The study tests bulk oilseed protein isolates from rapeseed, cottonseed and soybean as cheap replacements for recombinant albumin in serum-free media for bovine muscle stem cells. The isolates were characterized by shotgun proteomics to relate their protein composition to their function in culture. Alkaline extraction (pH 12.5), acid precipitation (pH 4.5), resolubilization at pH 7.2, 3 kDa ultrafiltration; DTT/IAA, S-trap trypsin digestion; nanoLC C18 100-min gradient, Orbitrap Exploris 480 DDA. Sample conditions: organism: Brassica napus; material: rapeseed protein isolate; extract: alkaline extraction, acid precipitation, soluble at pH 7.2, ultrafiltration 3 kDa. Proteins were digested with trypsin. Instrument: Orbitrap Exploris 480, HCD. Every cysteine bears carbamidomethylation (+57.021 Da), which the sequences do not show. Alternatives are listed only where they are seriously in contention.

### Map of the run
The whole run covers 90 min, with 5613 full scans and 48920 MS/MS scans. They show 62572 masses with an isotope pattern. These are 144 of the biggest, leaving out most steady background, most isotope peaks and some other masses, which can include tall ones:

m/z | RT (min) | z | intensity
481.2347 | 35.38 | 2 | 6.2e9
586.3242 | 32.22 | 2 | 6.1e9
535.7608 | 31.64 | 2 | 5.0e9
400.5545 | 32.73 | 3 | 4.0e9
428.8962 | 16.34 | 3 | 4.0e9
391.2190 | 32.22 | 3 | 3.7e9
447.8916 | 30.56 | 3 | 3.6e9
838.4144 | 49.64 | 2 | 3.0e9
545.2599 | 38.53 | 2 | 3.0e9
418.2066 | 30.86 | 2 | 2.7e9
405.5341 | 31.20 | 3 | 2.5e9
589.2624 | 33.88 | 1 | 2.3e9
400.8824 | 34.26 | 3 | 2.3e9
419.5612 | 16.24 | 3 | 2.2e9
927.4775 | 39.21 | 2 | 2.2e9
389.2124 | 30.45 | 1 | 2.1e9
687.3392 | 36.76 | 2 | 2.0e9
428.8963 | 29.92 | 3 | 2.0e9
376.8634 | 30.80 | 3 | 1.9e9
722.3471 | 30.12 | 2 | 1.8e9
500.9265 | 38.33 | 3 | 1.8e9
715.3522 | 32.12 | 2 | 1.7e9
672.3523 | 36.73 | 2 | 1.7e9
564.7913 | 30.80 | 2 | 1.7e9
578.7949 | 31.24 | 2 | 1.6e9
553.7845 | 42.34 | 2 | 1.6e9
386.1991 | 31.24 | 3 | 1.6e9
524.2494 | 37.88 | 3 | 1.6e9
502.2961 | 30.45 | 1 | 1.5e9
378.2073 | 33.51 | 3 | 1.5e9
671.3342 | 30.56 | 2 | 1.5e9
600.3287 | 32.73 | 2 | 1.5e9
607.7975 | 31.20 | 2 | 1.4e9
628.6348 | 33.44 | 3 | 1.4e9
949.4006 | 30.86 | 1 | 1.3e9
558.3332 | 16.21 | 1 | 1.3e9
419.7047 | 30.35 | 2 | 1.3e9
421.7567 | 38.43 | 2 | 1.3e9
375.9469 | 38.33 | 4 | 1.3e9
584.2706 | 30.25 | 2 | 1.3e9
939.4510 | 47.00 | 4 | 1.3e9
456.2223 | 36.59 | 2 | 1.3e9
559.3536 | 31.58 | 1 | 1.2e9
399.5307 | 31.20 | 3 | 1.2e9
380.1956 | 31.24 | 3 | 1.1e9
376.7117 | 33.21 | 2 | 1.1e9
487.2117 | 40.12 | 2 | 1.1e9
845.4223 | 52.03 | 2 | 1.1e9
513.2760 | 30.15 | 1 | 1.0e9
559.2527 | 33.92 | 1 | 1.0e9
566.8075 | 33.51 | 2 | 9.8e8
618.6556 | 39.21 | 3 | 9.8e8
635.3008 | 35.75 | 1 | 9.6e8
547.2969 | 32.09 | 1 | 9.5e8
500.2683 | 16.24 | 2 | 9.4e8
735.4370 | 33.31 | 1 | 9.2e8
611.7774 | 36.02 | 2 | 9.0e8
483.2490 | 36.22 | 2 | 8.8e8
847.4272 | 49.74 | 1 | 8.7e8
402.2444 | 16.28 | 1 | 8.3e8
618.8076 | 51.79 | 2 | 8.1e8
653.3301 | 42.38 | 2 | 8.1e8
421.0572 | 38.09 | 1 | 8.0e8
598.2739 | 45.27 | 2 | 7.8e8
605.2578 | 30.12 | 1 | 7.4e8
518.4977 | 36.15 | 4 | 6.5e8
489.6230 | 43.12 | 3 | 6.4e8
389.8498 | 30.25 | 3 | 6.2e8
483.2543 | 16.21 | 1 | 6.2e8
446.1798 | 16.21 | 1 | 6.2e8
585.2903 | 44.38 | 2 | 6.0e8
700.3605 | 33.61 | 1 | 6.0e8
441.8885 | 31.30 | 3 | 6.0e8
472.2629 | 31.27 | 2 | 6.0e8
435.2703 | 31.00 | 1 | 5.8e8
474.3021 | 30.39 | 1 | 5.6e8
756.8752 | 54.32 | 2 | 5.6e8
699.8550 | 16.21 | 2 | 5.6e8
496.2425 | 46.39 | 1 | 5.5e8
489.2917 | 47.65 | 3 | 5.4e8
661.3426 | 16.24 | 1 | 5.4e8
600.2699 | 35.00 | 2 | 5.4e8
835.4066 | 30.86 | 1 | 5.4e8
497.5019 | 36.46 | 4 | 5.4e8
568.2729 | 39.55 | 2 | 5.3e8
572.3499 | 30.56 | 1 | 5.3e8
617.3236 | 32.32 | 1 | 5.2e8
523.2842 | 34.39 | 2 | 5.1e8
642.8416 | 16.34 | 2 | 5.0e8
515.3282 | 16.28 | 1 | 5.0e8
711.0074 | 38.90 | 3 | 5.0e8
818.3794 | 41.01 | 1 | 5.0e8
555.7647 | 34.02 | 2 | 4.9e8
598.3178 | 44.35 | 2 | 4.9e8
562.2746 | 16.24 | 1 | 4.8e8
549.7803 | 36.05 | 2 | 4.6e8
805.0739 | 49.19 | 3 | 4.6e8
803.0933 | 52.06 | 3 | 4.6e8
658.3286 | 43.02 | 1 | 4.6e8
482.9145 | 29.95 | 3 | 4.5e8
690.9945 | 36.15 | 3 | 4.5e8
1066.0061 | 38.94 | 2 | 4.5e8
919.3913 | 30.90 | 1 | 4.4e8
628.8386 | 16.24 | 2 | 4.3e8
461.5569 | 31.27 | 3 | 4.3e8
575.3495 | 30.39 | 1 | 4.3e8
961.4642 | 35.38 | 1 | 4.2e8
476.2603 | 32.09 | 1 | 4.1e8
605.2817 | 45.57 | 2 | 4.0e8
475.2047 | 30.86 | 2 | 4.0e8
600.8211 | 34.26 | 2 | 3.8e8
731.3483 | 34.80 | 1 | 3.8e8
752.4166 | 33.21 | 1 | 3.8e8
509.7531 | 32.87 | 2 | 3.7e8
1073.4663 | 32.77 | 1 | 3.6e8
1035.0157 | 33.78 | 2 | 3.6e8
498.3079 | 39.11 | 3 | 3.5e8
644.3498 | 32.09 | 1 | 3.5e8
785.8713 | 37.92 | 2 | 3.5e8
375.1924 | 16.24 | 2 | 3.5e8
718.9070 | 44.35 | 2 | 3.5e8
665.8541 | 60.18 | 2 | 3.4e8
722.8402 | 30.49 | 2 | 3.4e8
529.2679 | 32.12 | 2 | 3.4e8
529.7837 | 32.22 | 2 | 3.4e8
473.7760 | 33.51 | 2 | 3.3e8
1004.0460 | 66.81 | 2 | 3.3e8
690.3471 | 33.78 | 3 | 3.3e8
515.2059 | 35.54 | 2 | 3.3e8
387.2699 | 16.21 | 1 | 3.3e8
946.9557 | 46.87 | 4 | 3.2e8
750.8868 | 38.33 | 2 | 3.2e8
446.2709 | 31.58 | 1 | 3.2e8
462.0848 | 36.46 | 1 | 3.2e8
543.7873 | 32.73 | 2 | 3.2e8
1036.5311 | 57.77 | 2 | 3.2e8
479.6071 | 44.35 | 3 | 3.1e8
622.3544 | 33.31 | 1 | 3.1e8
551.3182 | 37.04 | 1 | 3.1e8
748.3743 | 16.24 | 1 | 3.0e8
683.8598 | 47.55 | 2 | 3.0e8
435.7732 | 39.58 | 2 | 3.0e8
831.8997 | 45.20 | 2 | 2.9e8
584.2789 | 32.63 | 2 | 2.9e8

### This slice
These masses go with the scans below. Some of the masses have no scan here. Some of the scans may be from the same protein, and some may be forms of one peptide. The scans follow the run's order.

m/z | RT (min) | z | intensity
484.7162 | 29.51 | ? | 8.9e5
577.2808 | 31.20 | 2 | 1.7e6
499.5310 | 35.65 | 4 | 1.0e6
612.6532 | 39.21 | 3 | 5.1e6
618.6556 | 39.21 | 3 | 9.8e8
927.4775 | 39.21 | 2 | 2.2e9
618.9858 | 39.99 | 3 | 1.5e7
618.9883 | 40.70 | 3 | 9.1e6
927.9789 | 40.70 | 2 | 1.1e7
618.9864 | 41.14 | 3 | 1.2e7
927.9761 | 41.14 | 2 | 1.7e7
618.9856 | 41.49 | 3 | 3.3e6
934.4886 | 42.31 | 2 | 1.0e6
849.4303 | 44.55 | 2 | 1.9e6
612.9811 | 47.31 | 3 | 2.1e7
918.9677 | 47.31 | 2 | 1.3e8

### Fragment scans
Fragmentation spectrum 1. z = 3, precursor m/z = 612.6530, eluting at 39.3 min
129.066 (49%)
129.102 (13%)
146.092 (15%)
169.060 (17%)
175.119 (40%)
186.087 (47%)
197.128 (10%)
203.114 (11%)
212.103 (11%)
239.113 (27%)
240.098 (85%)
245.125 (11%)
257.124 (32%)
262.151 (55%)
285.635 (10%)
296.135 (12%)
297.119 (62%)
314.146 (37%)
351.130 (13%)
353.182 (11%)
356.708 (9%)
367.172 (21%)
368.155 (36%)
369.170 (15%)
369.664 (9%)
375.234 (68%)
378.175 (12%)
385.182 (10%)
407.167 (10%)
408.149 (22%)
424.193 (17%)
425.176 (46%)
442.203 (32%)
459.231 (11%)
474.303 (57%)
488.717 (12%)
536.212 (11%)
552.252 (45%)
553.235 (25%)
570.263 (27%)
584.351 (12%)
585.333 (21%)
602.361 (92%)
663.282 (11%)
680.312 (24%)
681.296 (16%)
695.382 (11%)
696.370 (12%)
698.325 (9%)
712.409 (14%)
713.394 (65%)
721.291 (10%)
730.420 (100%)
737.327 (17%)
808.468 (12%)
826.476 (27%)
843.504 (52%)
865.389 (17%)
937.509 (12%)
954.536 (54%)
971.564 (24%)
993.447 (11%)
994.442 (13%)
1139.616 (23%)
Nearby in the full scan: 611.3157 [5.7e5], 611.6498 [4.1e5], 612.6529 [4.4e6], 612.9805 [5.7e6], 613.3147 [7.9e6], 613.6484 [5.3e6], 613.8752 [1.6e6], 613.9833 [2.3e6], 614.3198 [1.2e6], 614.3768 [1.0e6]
Matched peaks: none made
First choice: unknown

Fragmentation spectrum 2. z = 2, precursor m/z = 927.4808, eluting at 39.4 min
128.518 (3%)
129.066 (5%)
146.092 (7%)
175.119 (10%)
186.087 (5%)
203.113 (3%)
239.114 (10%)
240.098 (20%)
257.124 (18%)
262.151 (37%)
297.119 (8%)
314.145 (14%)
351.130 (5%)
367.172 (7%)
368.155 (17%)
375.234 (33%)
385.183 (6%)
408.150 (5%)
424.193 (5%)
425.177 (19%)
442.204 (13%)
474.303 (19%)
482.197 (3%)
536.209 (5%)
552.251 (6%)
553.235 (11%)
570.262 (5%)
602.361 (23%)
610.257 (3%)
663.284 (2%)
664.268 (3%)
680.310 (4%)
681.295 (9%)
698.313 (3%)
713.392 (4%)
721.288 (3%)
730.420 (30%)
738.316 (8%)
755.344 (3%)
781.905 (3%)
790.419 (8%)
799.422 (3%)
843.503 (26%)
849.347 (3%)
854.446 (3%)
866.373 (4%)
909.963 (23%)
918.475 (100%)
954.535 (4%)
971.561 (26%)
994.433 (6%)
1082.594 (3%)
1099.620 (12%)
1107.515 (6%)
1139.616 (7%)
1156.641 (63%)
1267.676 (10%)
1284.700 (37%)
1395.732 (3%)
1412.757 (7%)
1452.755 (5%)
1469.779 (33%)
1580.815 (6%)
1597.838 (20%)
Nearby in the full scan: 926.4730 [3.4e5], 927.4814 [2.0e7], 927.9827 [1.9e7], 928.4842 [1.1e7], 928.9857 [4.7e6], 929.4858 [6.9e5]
Matched peaks: 175.12 -> y(1) +R; 262.15 -> y(2) +S; 375.23 -> y(3) +I; 474.30 -> y(4) +V; 602.36 -> y(5) +Q; 730.42 -> y(6) +Q; 843.50 -> y(7) +L; 971.56 -> y(8) +Q; 1099.62 -> y(9) +Q; 1156.64 -> y(10) +G; 1284.70 -> y(11) +Q; 1412.76 -> y(12) +Q; 1469.78 -> y(13) +G; 1597.84 -> y(14) +Q; 799.42 -> y(14)++; 257.12 -> b(2) +QQ; 385.18 -> b(3) +Q; 442.20 -> b(4) +G; 570.26 -> b(5) +Q; 755.34 -> b(7) +QG; 713.39 -> y(6)-NH3; 954.54 -> y(8)-NH3; 1082.59 -> y(9)-NH3; 1139.62 -> y(10)-NH3; 1267.68 -> y(11)-NH3; 1395.73 -> y(12)-NH3; 1452.76 -> y(13)-NH3; 1580.82 -> y(14)-NH3; 790.42 -> y(14)-H2O++; 854.45 -> y(15)-H2O++; 239.11 -> b(2)-H2O; 240.10 -> b(2)-NH3; 367.17 -> b(3)-H2O; 368.16 -> b(3)-NH3; 424.19 -> b(4)-H2O; 425.18 -> b(4)-NH3; 552.25 -> b(5)-H2O; 553.24 -> b(5)-NH3; 680.31 -> b(6)-H2O; 681.30 -> b(6)-NH3; 738.32 -> b(7)-NH3; 866.37 -> b(8)-NH3; 994.43 -> b(9)-NH3; 1107.52 -> b(10)-NH3; 918.48 -> precursor-H2O++; 186.09 -> internal QG; 314.15 -> internal QQG
First choice: QQQGQQGQQLQQVISR
Match confidence: 99%
Source protein: Napin (NAP1, P17333) (or a close relative)

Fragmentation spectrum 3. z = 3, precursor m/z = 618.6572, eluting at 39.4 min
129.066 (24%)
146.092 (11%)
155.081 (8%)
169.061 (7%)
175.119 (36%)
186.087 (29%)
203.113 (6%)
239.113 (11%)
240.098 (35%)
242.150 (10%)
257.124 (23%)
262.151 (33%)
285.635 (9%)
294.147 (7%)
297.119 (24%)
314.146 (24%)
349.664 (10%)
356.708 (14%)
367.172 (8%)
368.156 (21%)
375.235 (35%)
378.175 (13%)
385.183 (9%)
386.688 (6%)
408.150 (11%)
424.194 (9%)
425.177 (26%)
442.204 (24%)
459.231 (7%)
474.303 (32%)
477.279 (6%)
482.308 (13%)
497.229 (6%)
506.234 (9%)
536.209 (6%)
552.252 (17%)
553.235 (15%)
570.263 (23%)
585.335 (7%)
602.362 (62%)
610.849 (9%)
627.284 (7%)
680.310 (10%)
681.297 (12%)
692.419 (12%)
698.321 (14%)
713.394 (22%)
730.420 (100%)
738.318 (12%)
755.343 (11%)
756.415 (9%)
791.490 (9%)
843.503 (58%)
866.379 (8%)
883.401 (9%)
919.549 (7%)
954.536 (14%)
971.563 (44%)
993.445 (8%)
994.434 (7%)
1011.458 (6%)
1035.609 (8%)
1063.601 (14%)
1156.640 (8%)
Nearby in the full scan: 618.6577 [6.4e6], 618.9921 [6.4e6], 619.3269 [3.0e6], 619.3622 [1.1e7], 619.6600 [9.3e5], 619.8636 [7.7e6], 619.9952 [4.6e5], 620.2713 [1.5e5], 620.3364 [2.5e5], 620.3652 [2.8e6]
The same neutral mass as scan 2, in a different charge state and at about the same time. The peaks in common include that scan's y(2), y(3), y(4), y(5), y(6), y(7), y(8) and y(10).
Matched peaks: 175.12 -> y(1) +R; 262.15 -> y(2) +S; 375.24 -> y(3) +I; 474.30 -> y(4) +V; 602.36 -> y(5) +Q; 730.42 -> y(6) +Q; 843.50 -> y(7) +L; 971.56 -> y(8) +Q; 1156.64 -> y(10) +GQ; 257.12 -> b(2) +QQ; 385.18 -> b(3) +Q; 442.20 -> b(4) +G; 570.26 -> b(5) +Q; 698.32 -> b(6) +Q; 755.34 -> b(7) +G; 883.40 -> b(8) +Q; 1011.46 -> b(9) +Q; 585.34 -> y(5)-NH3; 713.39 -> y(6)-NH3; 356.71 -> y(6)-H2O++; 954.54 -> y(8)-NH3; 477.28 -> y(8)-H2O++; 239.11 -> b(2)-H2O; 240.10 -> b(2)-NH3; 367.17 -> b(3)-H2O; 368.16 -> b(3)-NH3; 424.19 -> b(4)-H2O; 425.18 -> b(4)-NH3; 552.25 -> b(5)-H2O; 553.24 -> b(5)-NH3; 680.31 -> b(6)-H2O; 681.30 -> b(6)-NH3; 738.32 -> b(7)-NH3; 866.38 -> b(8)-NH3; 993.45 -> b(9)-H2O; 994.43 -> b(9)-NH3; 186.09 -> internal QG; 242.15 -> internal QL; 314.15 -> internal QQG
First choice: QQQGQQGQQLQQVISR
Match confidence: 99%
Source protein: Napin (NAP1, P17333) (or a close relative)

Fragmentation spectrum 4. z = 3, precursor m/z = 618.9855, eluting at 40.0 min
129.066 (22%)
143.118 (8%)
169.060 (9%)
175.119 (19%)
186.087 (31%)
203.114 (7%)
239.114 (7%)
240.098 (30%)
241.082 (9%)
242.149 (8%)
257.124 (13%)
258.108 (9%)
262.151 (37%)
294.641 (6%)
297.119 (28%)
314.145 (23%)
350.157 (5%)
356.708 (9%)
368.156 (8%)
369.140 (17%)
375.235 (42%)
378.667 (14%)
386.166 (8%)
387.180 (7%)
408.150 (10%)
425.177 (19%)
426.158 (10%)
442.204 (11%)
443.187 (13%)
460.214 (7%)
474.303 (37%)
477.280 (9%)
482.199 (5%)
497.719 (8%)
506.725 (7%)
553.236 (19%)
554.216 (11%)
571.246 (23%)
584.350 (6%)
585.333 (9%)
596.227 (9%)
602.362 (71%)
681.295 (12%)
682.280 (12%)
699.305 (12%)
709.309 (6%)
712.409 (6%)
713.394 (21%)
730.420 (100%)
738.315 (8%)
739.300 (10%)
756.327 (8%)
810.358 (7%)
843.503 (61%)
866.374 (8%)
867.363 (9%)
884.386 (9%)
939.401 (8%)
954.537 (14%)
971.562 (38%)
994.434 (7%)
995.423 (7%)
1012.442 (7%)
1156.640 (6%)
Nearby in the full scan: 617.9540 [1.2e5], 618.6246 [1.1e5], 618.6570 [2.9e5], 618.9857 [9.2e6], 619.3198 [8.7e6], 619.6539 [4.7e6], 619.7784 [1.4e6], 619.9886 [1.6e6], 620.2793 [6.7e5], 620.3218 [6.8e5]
Against scan 3, this peptide measures about 0.98 Da heavier. Recurring here: scan 3's y(2), y(3), y(4), y(5), y(6), y(7), y(8) and y(10). Shifted by that mass: scan 3's b(3) to 386.17, b(4) to 443.19, b(5) to 571.25, b(6) to 699.31, b(7) to 756.33.
Matched peaks: 175.12 -> y(1) +R; 262.15 -> y(2) +S; 375.24 -> y(3) +I; 474.30 -> y(4) +V; 602.36 -> y(5) +Q; 730.42 -> y(6) +Q; 843.50 -> y(7) +L; 971.56 -> y(8) +Q; 1156.64 -> y(10) +GQ; 257.12 -> b(2) +QQ; 386.17 -> b(3) +Q(deam); 443.19 -> b(4) +G; 571.25 -> b(5) +Q; 699.31 -> b(6) +Q; 756.33 -> b(7) +G; 884.39 -> b(8) +Q; 1012.44 -> b(9) +Q; 584.35 -> y(5)-H2O; 585.33 -> y(5)-NH3; 712.41 -> y(6)-H2O; 713.39 -> y(6)-NH3; 356.71 -> y(6)-H2O++; 954.54 -> y(8)-NH3; 477.28 -> y(8)-H2O++; 239.11 -> b(2)-H2O; 240.10 -> b(2)-NH3; 368.16 -> b(3)-H2O; 369.14 -> b(3)-NH3; 425.18 -> b(4)-H2O; 426.16 -> b(4)-NH3; 553.24 -> b(5)-H2O; 554.22 -> b(5)-NH3; 681.30 -> b(6)-H2O; 682.28 -> b(6)-NH3; 738.32 -> b(7)-H2O; 739.30 -> b(7)-NH3; 866.37 -> b(8)-H2O; 867.36 -> b(8)-NH3; 994.43 -> b(9)-H2O; 995.42 -> b(9)-NH3; 186.09 -> internal GQ; 242.15 -> internal QL; 258.11 -> internal QQ(deam); 314.15 -> internal GQQ; 442.20 -> internal QQGQ
First choice: QQQ(deam)GQQGQQLQQVISR
Match confidence: 60%
Alternative assignments: QQ(deam)QGQQGQQLQQVISR (40%)
Same sequence; the site is what is uncertain.
Source protein: Napin (NAP1, P17333) (or a close relative)

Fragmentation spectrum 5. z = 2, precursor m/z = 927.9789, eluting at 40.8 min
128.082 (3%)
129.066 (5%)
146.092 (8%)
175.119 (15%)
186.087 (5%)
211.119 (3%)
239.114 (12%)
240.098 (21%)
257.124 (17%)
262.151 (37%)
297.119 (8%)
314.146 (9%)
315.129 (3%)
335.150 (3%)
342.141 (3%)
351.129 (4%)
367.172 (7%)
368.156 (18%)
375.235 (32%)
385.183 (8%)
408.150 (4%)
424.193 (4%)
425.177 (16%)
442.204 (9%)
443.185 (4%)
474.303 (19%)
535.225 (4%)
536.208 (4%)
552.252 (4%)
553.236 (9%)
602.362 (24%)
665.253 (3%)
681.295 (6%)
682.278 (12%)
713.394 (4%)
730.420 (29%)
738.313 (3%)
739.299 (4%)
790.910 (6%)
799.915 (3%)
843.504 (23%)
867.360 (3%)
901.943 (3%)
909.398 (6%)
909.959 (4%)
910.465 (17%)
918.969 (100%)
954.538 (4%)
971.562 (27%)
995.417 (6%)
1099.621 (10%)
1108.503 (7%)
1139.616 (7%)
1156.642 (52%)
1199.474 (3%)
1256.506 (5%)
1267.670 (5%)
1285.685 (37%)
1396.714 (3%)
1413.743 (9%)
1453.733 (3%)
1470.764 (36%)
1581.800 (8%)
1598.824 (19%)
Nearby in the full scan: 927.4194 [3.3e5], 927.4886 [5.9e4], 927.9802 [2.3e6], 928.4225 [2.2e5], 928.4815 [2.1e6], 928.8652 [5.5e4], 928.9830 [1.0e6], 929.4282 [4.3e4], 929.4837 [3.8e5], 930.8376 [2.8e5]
Compared with scan 3, the neutral mass is about 0.99 Da heavier. The peaks in common include that scan's y(2), y(3), y(4), y(5), y(6), y(7), y(8) and y(10).
Matched peaks: 175.12 -> y(1) +R; 262.15 -> y(2) +S; 375.24 -> y(3) +I; 474.30 -> y(4) +V; 602.36 -> y(5) +Q; 730.42 -> y(6) +Q; 843.50 -> y(7) +L; 971.56 -> y(8) +Q; 1099.62 -> y(9) +Q; 1156.64 -> y(10) +G; 1285.69 -> y(11) +Q(deam); 1413.74 -> y(12) +Q; 1470.76 -> y(13) +G; 1598.82 -> y(14) +Q; 799.92 -> y(14)++; 257.12 -> b(2) +QQ; 385.18 -> b(3) +Q; 442.20 -> b(4) +G; 713.39 -> y(6)-NH3; 954.54 -> y(8)-NH3; 1139.62 -> y(10)-NH3; 1267.67 -> y(11)-H2O; 1396.71 -> y(12)-NH3; 1453.73 -> y(13)-NH3; 1581.80 -> y(14)-NH3; 790.91 -> y(14)-H2O++; 239.11 -> b(2)-H2O; 240.10 -> b(2)-NH3; 367.17 -> b(3)-H2O; 368.16 -> b(3)-NH3; 424.19 -> b(4)-H2O; 425.18 -> b(4)-NH3; 552.25 -> b(5)-H2O; 553.24 -> b(5)-NH3; 681.30 -> b(6)-H2O; 682.28 -> b(6)-NH3; 738.31 -> b(7)-H2O; 739.30 -> b(7)-NH3; 867.36 -> b(8)-NH3; 995.42 -> b(9)-NH3; 1108.50 -> b(10)-NH3; 918.97 -> precursor-H2O++; 186.09 -> internal QG; 314.15 -> internal QQG; 315.13 -> internal GQQ(deam); 443.19 -> internal QGQQ(deam)
First choice: QQQGQQ(deam)GQQLQQVISR
Match confidence: 99%
Source protein: Napin (NAP1, P17333) (or a close relative)

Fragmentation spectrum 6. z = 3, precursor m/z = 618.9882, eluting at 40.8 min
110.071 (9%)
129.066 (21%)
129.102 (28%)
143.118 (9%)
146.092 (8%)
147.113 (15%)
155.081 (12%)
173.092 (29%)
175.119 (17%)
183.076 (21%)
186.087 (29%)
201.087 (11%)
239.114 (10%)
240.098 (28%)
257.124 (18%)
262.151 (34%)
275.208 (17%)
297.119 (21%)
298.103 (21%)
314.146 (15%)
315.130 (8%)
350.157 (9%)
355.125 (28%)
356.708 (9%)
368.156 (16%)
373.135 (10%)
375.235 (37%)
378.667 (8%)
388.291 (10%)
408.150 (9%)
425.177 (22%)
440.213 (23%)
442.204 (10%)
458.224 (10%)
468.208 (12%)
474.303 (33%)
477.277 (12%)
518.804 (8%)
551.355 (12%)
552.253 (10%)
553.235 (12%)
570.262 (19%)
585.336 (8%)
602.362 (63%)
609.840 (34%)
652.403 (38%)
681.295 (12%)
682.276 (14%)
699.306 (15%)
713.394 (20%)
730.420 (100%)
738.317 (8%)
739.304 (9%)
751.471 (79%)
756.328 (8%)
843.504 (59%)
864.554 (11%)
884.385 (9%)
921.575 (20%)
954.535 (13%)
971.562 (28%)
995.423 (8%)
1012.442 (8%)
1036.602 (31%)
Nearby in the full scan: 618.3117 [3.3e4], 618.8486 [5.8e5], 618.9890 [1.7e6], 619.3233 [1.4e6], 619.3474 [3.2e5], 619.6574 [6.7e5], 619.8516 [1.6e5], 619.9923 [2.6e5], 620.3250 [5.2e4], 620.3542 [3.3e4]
Same neutral mass as scan 5, in a different charge state and at about the same time. The peaks in common include that scan's y(1), y(2), y(3), y(4), y(5), y(6), y(7) and y(8).
Matched peaks: 175.12 -> y(1) +R; 262.15 -> y(2) +S; 375.24 -> y(3) +I; 474.30 -> y(4) +V; 602.36 -> y(5) +Q; 730.42 -> y(6) +Q; 843.50 -> y(7) +L; 971.56 -> y(8) +Q; 257.12 -> b(2) +QQ; 442.20 -> b(4) +QG; 570.26 -> b(5) +Q; 699.31 -> b(6) +Q(deam); 756.33 -> b(7) +G; 884.39 -> b(8) +Q; 1012.44 -> b(9) +Q; 585.34 -> y(5)-NH3; 713.39 -> y(6)-NH3; 356.71 -> y(6)-H2O++; 954.54 -> y(8)-NH3; 477.28 -> y(8)-H2O++; 239.11 -> b(2)-H2O; 240.10 -> b(2)-NH3; 368.16 -> b(3)-NH3; 425.18 -> b(4)-NH3; 552.25 -> b(5)-H2O; 553.24 -> b(5)-NH3; 681.30 -> b(6)-H2O; 682.28 -> b(6)-NH3; 738.32 -> b(7)-H2O; 739.30 -> b(7)-NH3; 995.42 -> b(9)-NH3; 186.09 -> internal QG; 314.15 -> internal QQG; 315.13 -> internal GQQ(deam)
First choice: QQQGQQ(deam)GQQLQQVISR
Match confidence: 98%
Source protein: Napin (NAP1, P17333) (or a close relative)

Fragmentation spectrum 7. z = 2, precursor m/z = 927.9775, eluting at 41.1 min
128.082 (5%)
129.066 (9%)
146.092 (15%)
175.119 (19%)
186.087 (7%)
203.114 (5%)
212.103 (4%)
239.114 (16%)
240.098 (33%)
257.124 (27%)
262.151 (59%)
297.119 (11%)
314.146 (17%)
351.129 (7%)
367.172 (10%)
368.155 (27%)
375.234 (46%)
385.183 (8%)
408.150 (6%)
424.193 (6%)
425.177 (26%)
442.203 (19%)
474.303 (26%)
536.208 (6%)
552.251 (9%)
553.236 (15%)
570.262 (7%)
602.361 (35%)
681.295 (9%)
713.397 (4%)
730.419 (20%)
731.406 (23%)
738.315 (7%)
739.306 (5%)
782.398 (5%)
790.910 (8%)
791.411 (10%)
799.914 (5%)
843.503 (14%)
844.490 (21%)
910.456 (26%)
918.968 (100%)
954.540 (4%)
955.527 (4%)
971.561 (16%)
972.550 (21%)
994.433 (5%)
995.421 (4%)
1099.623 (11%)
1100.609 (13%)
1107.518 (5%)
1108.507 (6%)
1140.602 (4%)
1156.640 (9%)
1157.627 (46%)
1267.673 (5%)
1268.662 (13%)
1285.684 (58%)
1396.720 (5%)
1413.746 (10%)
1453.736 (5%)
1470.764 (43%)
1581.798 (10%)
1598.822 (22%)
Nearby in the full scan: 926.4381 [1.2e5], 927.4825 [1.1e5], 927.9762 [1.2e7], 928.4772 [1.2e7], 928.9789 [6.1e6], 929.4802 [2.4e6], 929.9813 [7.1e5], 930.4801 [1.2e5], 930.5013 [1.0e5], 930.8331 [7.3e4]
Same neutral mass as scan 6, in a different charge state and at about the same time. A modification may sit on another residue here, which would move the fragments between the two sites. Recurring here: scan 6's y(1), y(2), y(3), y(4), y(5), y(6), y(7) and y(8).
Matched peaks: 175.12 -> y(1) +R; 262.15 -> y(2) +S; 375.23 -> y(3) +I; 474.30 -> y(4) +V; 602.36 -> y(5) +Q; 730.42 -> y(6) +Q; 843.50 -> y(7) +L; 971.56 -> y(8) +Q; 1100.61 -> y(9) +Q(deam); 1157.63 -> y(10) +G; 1285.68 -> y(11) +Q; 1413.75 -> y(12) +Q; 1470.76 -> y(13) +G; 1598.82 -> y(14) +Q; 799.91 -> y(14)++; 257.12 -> b(2) +QQ; 385.18 -> b(3) +Q; 442.20 -> b(4) +G; 570.26 -> b(5) +Q; 713.40 -> y(6)-NH3; 954.54 -> y(8)-NH3; 1140.60 -> y(10)-NH3; 1267.67 -> y(11)-H2O; 1268.66 -> y(11)-NH3; 1396.72 -> y(12)-NH3; 1453.74 -> y(13)-NH3; 1581.80 -> y(14)-NH3; 790.91 -> y(14)-H2O++; 239.11 -> b(2)-H2O; 240.10 -> b(2)-NH3; 367.17 -> b(3)-H2O; 368.16 -> b(3)-NH3; 424.19 -> b(4)-H2O; 425.18 -> b(4)-NH3; 552.25 -> b(5)-H2O; 553.24 -> b(5)-NH3; 681.30 -> b(6)-NH3; 738.32 -> b(7)-NH3; 994.43 -> b(9)-H2O; 995.42 -> b(9)-NH3; 1107.52 -> b(10)-H2O; 1108.51 -> b(10)-NH3; 918.97 -> precursor-H2O++; 186.09 -> internal QG; 314.15 -> internal QQG; 791.41 -> y(14)-H2O++ M+1
First choice: QQQGQQGQ(deam)QLQQVISR
Match confidence: 65%
Alternative assignments: QQQGQQGQQ(deam)LQQVISR (25%)
Same sequence; the site is what is uncertain.
Source protein: Napin (NAP1, P17333) (or a close relative)

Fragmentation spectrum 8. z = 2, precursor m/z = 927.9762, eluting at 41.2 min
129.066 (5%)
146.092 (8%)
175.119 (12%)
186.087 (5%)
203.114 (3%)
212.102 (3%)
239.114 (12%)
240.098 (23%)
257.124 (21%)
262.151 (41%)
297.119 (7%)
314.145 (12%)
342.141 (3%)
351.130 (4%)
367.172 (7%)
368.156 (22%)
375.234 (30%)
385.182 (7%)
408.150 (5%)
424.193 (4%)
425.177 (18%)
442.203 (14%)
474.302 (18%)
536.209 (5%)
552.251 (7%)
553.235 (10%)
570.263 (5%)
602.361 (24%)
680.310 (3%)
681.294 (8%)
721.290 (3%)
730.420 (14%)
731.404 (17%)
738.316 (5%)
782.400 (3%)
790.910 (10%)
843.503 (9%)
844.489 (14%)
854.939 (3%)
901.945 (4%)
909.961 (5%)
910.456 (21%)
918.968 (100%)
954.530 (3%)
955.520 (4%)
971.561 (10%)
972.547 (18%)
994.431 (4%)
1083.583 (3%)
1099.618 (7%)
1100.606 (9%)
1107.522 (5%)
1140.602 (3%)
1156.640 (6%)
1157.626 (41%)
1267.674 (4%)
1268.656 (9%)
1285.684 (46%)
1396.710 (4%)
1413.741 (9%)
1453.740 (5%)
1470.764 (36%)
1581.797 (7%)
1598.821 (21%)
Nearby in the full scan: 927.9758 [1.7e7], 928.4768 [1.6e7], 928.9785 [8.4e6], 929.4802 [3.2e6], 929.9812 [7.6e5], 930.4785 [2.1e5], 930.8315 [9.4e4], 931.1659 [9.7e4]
The same neutral mass as scan 6, at another charge and at about the same time. A modification may sit on another residue here, which would move the fragments between the two sites. Shared peaks include that scan's b(2), b(4), b(5), y(1), y(2), y(3), y(4) and y(5).
Matched peaks: 175.12 -> y(1) +R; 262.15 -> y(2) +S; 375.23 -> y(3) +I; 474.30 -> y(4) +V; 602.36 -> y(5) +Q; 731.40 -> y(6) +Q(deam); 844.49 -> y(7) +L; 972.55 -> y(8) +Q; 1100.61 -> y(9) +Q; 1157.63 -> y(10) +G; 1285.68 -> y(11) +Q; 1413.74 -> y(12) +Q; 1470.76 -> y(13) +G; 1598.82 -> y(14) +Q; 257.12 -> b(2) +QQ; 385.18 -> b(3) +Q; 442.20 -> b(4) +G; 570.26 -> b(5) +Q; 954.53 -> y(8)-H2O; 955.52 -> y(8)-NH3; 1083.58 -> y(9)-NH3; 1140.60 -> y(10)-NH3; 1267.67 -> y(11)-H2O; 1268.66 -> y(11)-NH3; 1396.71 -> y(12)-NH3; 1453.74 -> y(13)-NH3; 1581.80 -> y(14)-NH3; 790.91 -> y(14)-H2O++; 854.94 -> y(15)-H2O++; 239.11 -> b(2)-H2O; 240.10 -> b(2)-NH3; 367.17 -> b(3)-H2O; 368.16 -> b(3)-NH3; 424.19 -> b(4)-H2O; 425.18 -> b(4)-NH3; 552.25 -> b(5)-H2O; 553.24 -> b(5)-NH3; 680.31 -> b(6)-H2O; 681.29 -> b(6)-NH3; 738.32 -> b(7)-NH3; 994.43 -> b(9)-NH3; 1107.52 -> b(10)-NH3; 918.97 -> precursor-H2O++; 186.09 -> internal QG; 314.15 -> internal QQG
First choice: QQQGQQGQQLQ(deam)QVISR
Match confidence: 85%
Alternative assignments: QQQGQQGQQ(deam)LQQVISR (10%)
Same sequence; the site is what is uncertain.
Source protein: Napin (NAP1, P17333) (or a close relative)

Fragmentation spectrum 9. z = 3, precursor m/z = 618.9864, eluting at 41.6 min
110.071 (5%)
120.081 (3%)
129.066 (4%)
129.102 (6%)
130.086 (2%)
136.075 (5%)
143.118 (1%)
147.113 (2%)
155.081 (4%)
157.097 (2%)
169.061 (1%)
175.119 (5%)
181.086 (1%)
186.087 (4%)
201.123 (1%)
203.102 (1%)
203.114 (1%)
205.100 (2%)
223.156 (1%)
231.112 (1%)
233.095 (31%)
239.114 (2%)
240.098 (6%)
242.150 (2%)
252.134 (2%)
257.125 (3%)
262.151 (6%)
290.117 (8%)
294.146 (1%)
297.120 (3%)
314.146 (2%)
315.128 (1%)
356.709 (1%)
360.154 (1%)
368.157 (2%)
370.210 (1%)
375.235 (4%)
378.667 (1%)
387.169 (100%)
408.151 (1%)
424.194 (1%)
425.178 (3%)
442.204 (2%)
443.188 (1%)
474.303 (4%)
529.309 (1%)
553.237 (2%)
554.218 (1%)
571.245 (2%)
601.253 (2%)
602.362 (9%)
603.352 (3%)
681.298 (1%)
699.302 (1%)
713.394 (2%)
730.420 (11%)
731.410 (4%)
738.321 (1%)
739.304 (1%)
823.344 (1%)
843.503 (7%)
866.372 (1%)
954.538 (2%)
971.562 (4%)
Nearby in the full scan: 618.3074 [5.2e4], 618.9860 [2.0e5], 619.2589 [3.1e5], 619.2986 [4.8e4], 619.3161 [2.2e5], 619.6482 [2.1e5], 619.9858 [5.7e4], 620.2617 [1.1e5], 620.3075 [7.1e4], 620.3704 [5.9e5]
Same neutral mass as scan 8, in a different charge state and at about the same time. A modification may sit on another residue here, which would move the fragments between the two sites. The peaks in common include that scan's b(2), b(4), y(1), y(2), y(3), y(4) and y(5).
Matched peaks: 175.12 -> y(1) +R; 262.15 -> y(2) +S; 375.24 -> y(3) +I; 474.30 -> y(4) +V; 602.36 -> y(5) +Q; 730.42 -> y(6) +Q; 843.50 -> y(7) +L; 971.56 -> y(8) +Q; 257.13 -> b(2) +QQ; 442.20 -> b(4) +QG; 571.25 -> b(5) +Q(deam); 699.30 -> b(6) +Q; 713.39 -> y(6)-NH3; 356.71 -> y(6)-H2O++; 954.54 -> y(8)-NH3; 239.11 -> b(2)-H2O; 240.10 -> b(2)-NH3; 368.16 -> b(3)-NH3; 424.19 -> b(4)-H2O; 425.18 -> b(4)-NH3; 553.24 -> b(5)-H2O; 554.22 -> b(5)-NH3; 681.30 -> b(6)-H2O; 738.32 -> b(7)-H2O; 739.30 -> b(7)-NH3; 866.37 -> b(8)-H2O; 314.15 -> internal QQG; 315.13 -> internal QGQ(deam); 370.21 -> internal QQL; 443.19 -> internal QQGQ(deam)
First choice: QQQGQ(deam)QGQQLQQVISR
Match confidence: 90%
Alternative assignments: QQQ(deam)GQQGQQLQQVISR (5%)
Same sequence; the site is what is uncertain.
Source protein: Napin (NAP1, P17333) (or a close relative)

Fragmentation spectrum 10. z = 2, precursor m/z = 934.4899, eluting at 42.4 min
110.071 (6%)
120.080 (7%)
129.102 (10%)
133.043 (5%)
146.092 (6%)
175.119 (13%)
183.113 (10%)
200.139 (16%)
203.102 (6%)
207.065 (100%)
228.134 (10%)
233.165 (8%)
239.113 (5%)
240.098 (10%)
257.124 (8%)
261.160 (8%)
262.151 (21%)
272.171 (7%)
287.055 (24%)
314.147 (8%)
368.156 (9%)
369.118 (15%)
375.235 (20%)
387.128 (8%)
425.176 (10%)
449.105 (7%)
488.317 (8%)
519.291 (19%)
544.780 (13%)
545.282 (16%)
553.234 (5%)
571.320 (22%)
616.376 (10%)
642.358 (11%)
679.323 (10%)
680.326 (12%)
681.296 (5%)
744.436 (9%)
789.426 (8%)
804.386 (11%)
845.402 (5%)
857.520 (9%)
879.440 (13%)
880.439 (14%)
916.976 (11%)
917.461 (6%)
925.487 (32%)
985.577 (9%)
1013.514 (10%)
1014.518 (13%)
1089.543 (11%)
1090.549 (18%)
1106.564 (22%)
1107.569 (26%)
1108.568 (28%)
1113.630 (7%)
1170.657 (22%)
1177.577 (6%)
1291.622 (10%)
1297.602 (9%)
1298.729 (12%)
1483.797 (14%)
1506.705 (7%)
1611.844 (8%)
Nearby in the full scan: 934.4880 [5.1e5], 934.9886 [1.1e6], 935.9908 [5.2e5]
Matched peaks: none made
First choice: not identified

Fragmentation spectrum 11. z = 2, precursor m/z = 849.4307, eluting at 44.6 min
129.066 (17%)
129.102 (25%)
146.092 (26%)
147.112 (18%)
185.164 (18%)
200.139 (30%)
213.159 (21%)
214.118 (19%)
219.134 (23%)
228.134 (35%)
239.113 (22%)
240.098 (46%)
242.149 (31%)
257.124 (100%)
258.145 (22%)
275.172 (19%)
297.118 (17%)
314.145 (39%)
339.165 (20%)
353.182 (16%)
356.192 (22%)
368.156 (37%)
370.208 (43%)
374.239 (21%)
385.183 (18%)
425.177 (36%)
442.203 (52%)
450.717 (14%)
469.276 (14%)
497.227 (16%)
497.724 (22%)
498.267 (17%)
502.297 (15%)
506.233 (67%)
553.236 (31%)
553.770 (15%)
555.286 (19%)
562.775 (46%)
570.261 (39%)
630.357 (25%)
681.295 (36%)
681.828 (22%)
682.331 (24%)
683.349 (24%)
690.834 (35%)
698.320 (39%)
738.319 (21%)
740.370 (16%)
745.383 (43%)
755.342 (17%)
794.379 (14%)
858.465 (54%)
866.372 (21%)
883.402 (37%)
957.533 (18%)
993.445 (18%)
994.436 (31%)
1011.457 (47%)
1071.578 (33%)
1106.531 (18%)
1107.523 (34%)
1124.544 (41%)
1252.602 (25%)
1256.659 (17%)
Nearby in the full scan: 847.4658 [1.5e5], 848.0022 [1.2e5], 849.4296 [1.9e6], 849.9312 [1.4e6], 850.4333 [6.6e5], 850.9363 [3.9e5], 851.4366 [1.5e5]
Compared with scan 2, this peptide measures about 156.10 Da lighter. Recurring here: scan 2's b(2), b(3), b(4), b(5) and b(7). Shifted by that mass: scan 2's y(3) to 219.13 (y(2) here), y(12) to 1256.66 (y(11) here).
Matched peaks: 219.13 -> y(2) +IS; 1256.66 -> y(11); 257.12 -> b(2) +QQ; 385.18 -> b(3) +Q; 442.20 -> b(4) +G; 570.26 -> b(5) +Q; 698.32 -> b(6) +Q; 755.34 -> b(7) +G; 883.40 -> b(8) +Q; 1011.46 -> b(9) +Q; 1124.54 -> b(10) +L; 1252.60 -> b(11) +Q; 239.11 -> b(2)-H2O; 240.10 -> b(2)-NH3; 368.16 -> b(3)-NH3; 425.18 -> b(4)-NH3; 553.24 -> b(5)-NH3; 681.30 -> b(6)-NH3; 738.32 -> b(7)-NH3; 866.37 -> b(8)-NH3; 993.45 -> b(9)-H2O; 994.44 -> b(9)-NH3; 1106.53 -> b(10)-H2O; 1107.52 -> b(10)-NH3; 185.16 -> internal VI-CO; 200.14 -> internal QV-CO; 213.16 -> internal VI; 228.13 -> internal QV; 242.15 -> internal QL; 314.15 -> internal QQG; 356.19 -> internal QQV; 370.21 -> internal QQL; 469.28 -> internal LQQV; 498.27 -> internal QQLQ
First choice: QQQGQQGQQLQQVIS
Match confidence: 99%
Source protein: Napin (NAP1, P17333) (or a close relative)

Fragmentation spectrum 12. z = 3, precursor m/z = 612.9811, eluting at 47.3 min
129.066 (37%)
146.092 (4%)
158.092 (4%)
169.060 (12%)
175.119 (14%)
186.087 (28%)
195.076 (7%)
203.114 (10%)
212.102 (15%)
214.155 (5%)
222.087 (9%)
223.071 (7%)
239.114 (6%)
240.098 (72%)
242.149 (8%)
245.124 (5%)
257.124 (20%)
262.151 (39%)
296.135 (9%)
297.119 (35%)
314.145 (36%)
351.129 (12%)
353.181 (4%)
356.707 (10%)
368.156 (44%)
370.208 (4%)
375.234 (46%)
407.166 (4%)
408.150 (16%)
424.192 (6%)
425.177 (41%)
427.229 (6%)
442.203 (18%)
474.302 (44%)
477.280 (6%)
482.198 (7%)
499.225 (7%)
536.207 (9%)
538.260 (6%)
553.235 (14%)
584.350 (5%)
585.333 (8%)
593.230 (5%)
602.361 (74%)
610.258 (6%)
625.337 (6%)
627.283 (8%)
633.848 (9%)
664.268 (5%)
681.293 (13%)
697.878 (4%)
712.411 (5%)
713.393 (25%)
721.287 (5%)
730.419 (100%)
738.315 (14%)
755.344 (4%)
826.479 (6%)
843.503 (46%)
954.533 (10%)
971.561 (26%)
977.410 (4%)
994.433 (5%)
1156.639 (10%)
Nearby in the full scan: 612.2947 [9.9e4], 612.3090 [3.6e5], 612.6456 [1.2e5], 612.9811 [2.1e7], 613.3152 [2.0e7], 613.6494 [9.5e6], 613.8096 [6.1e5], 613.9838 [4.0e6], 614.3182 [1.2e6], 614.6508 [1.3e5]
Against scan 2, the neutral mass is about 17.03 Da lighter. Recurring here: scan 2's y(2), y(3), y(4), y(5), y(6), y(7), y(8) and y(10). Moved by the same mass: scan 2's b(2) to 240.10, b(3) to 368.16, b(4) to 425.18, b(5) to 553.24, b(7) to 738.32.
Matched peaks: 175.12 -> y(1) +R; 262.15 -> y(2) +S; 375.23 -> y(3) +I; 474.30 -> y(4) +V; 602.36 -> y(5) +Q; 730.42 -> y(6) +Q; 843.50 -> y(7) +L; 971.56 -> y(8) +Q; 1156.64 -> y(10) +GQ; 240.10 -> b(2) +(pyro)-QQ; 368.16 -> b(3) +Q; 425.18 -> b(4) +G; 553.24 -> b(5) +Q; 681.29 -> b(6) +Q; 738.32 -> b(7) +G; 994.43 -> b(9) +QQ; 158.09 -> y(1)-NH3; 245.12 -> y(2)-NH3; 584.35 -> y(5)-H2O; 585.33 -> y(5)-NH3; 712.41 -> y(6)-H2O; 713.39 -> y(6)-NH3; 356.71 -> y(6)-H2O++; 826.48 -> y(7)-NH3; 954.53 -> y(8)-NH3; 477.28 -> y(8)-H2O++; 633.85 -> y(11)-H2O++; 697.88 -> y(12)-H2O++; 222.09 -> b(2)-H2O; 223.07 -> b(2)-NH3; 351.13 -> b(3)-NH3; 407.17 -> b(4)-H2O; 408.15 -> b(4)-NH3; 536.21 -> b(5)-NH3; 664.27 -> b(6)-NH3; 721.29 -> b(7)-NH3; 977.41 -> b(9)-NH3; 212.10 -> a(2); 186.09 -> internal QG; 214.16 -> internal QL-CO; 242.15 -> internal QL; 257.12 -> internal QQ; 314.15 -> internal QQG; 370.21 -> internal QQL; 427.23 -> internal GQQL; 442.20 -> internal QQGQ
First choice: (pyro)-QQQGQQGQQLQQVISR
Match confidence: 99%
Source protein: Napin (NAP1, P17333) (or a close relative)

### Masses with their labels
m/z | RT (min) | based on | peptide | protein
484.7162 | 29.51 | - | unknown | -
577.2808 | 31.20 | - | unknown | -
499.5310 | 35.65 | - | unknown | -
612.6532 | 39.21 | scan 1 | unknown | -
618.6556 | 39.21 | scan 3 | QQQGQQGQQLQQVISR | NAP1 (or a close relative)
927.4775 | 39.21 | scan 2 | QQQGQQGQQLQQVISR | NAP1 (or a close relative)
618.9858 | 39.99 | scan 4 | QQQ(deam)GQQGQQLQQVISR (site uncertain) | NAP1 (or a close relative)
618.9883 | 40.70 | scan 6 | QQQGQQ(deam)GQQLQQVISR | NAP1 (or a close relative)
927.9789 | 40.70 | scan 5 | QQQGQQ(deam)GQQLQQVISR | NAP1 (or a close relative)
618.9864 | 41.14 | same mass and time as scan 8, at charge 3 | QQQGQQGQQLQ(deam)QVISR (site uncertain) | NAP1 (or a close relative)
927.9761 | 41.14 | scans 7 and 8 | QQQGQQGQQLQ(deam)QVISR (site uncertain) | NAP1 (or a close relative)
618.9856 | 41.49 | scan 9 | QQQGQ(deam)QGQQLQQVISR (site uncertain) | NAP1 (or a close relative)
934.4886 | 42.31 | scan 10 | unknown | -
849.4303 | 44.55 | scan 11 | QQQGQQGQQLQQVIS | NAP1 (or a close relative)
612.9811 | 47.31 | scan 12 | (pyro)-QQQGQQGQQLQQVISR | NAP1 (or a close relative)
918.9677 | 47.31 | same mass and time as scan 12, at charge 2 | (pyro)-QQQGQQGQQLQQVISR | NAP1 (or a close relative)

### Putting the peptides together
- Scans 2, 3, 4, 5, 6, 7, 8, 9, 11 and 12: 2 peptides of Napin (NAP1, P17333). These scans cover residues 134-149 of its 180 residues. Each could also come from a close relative.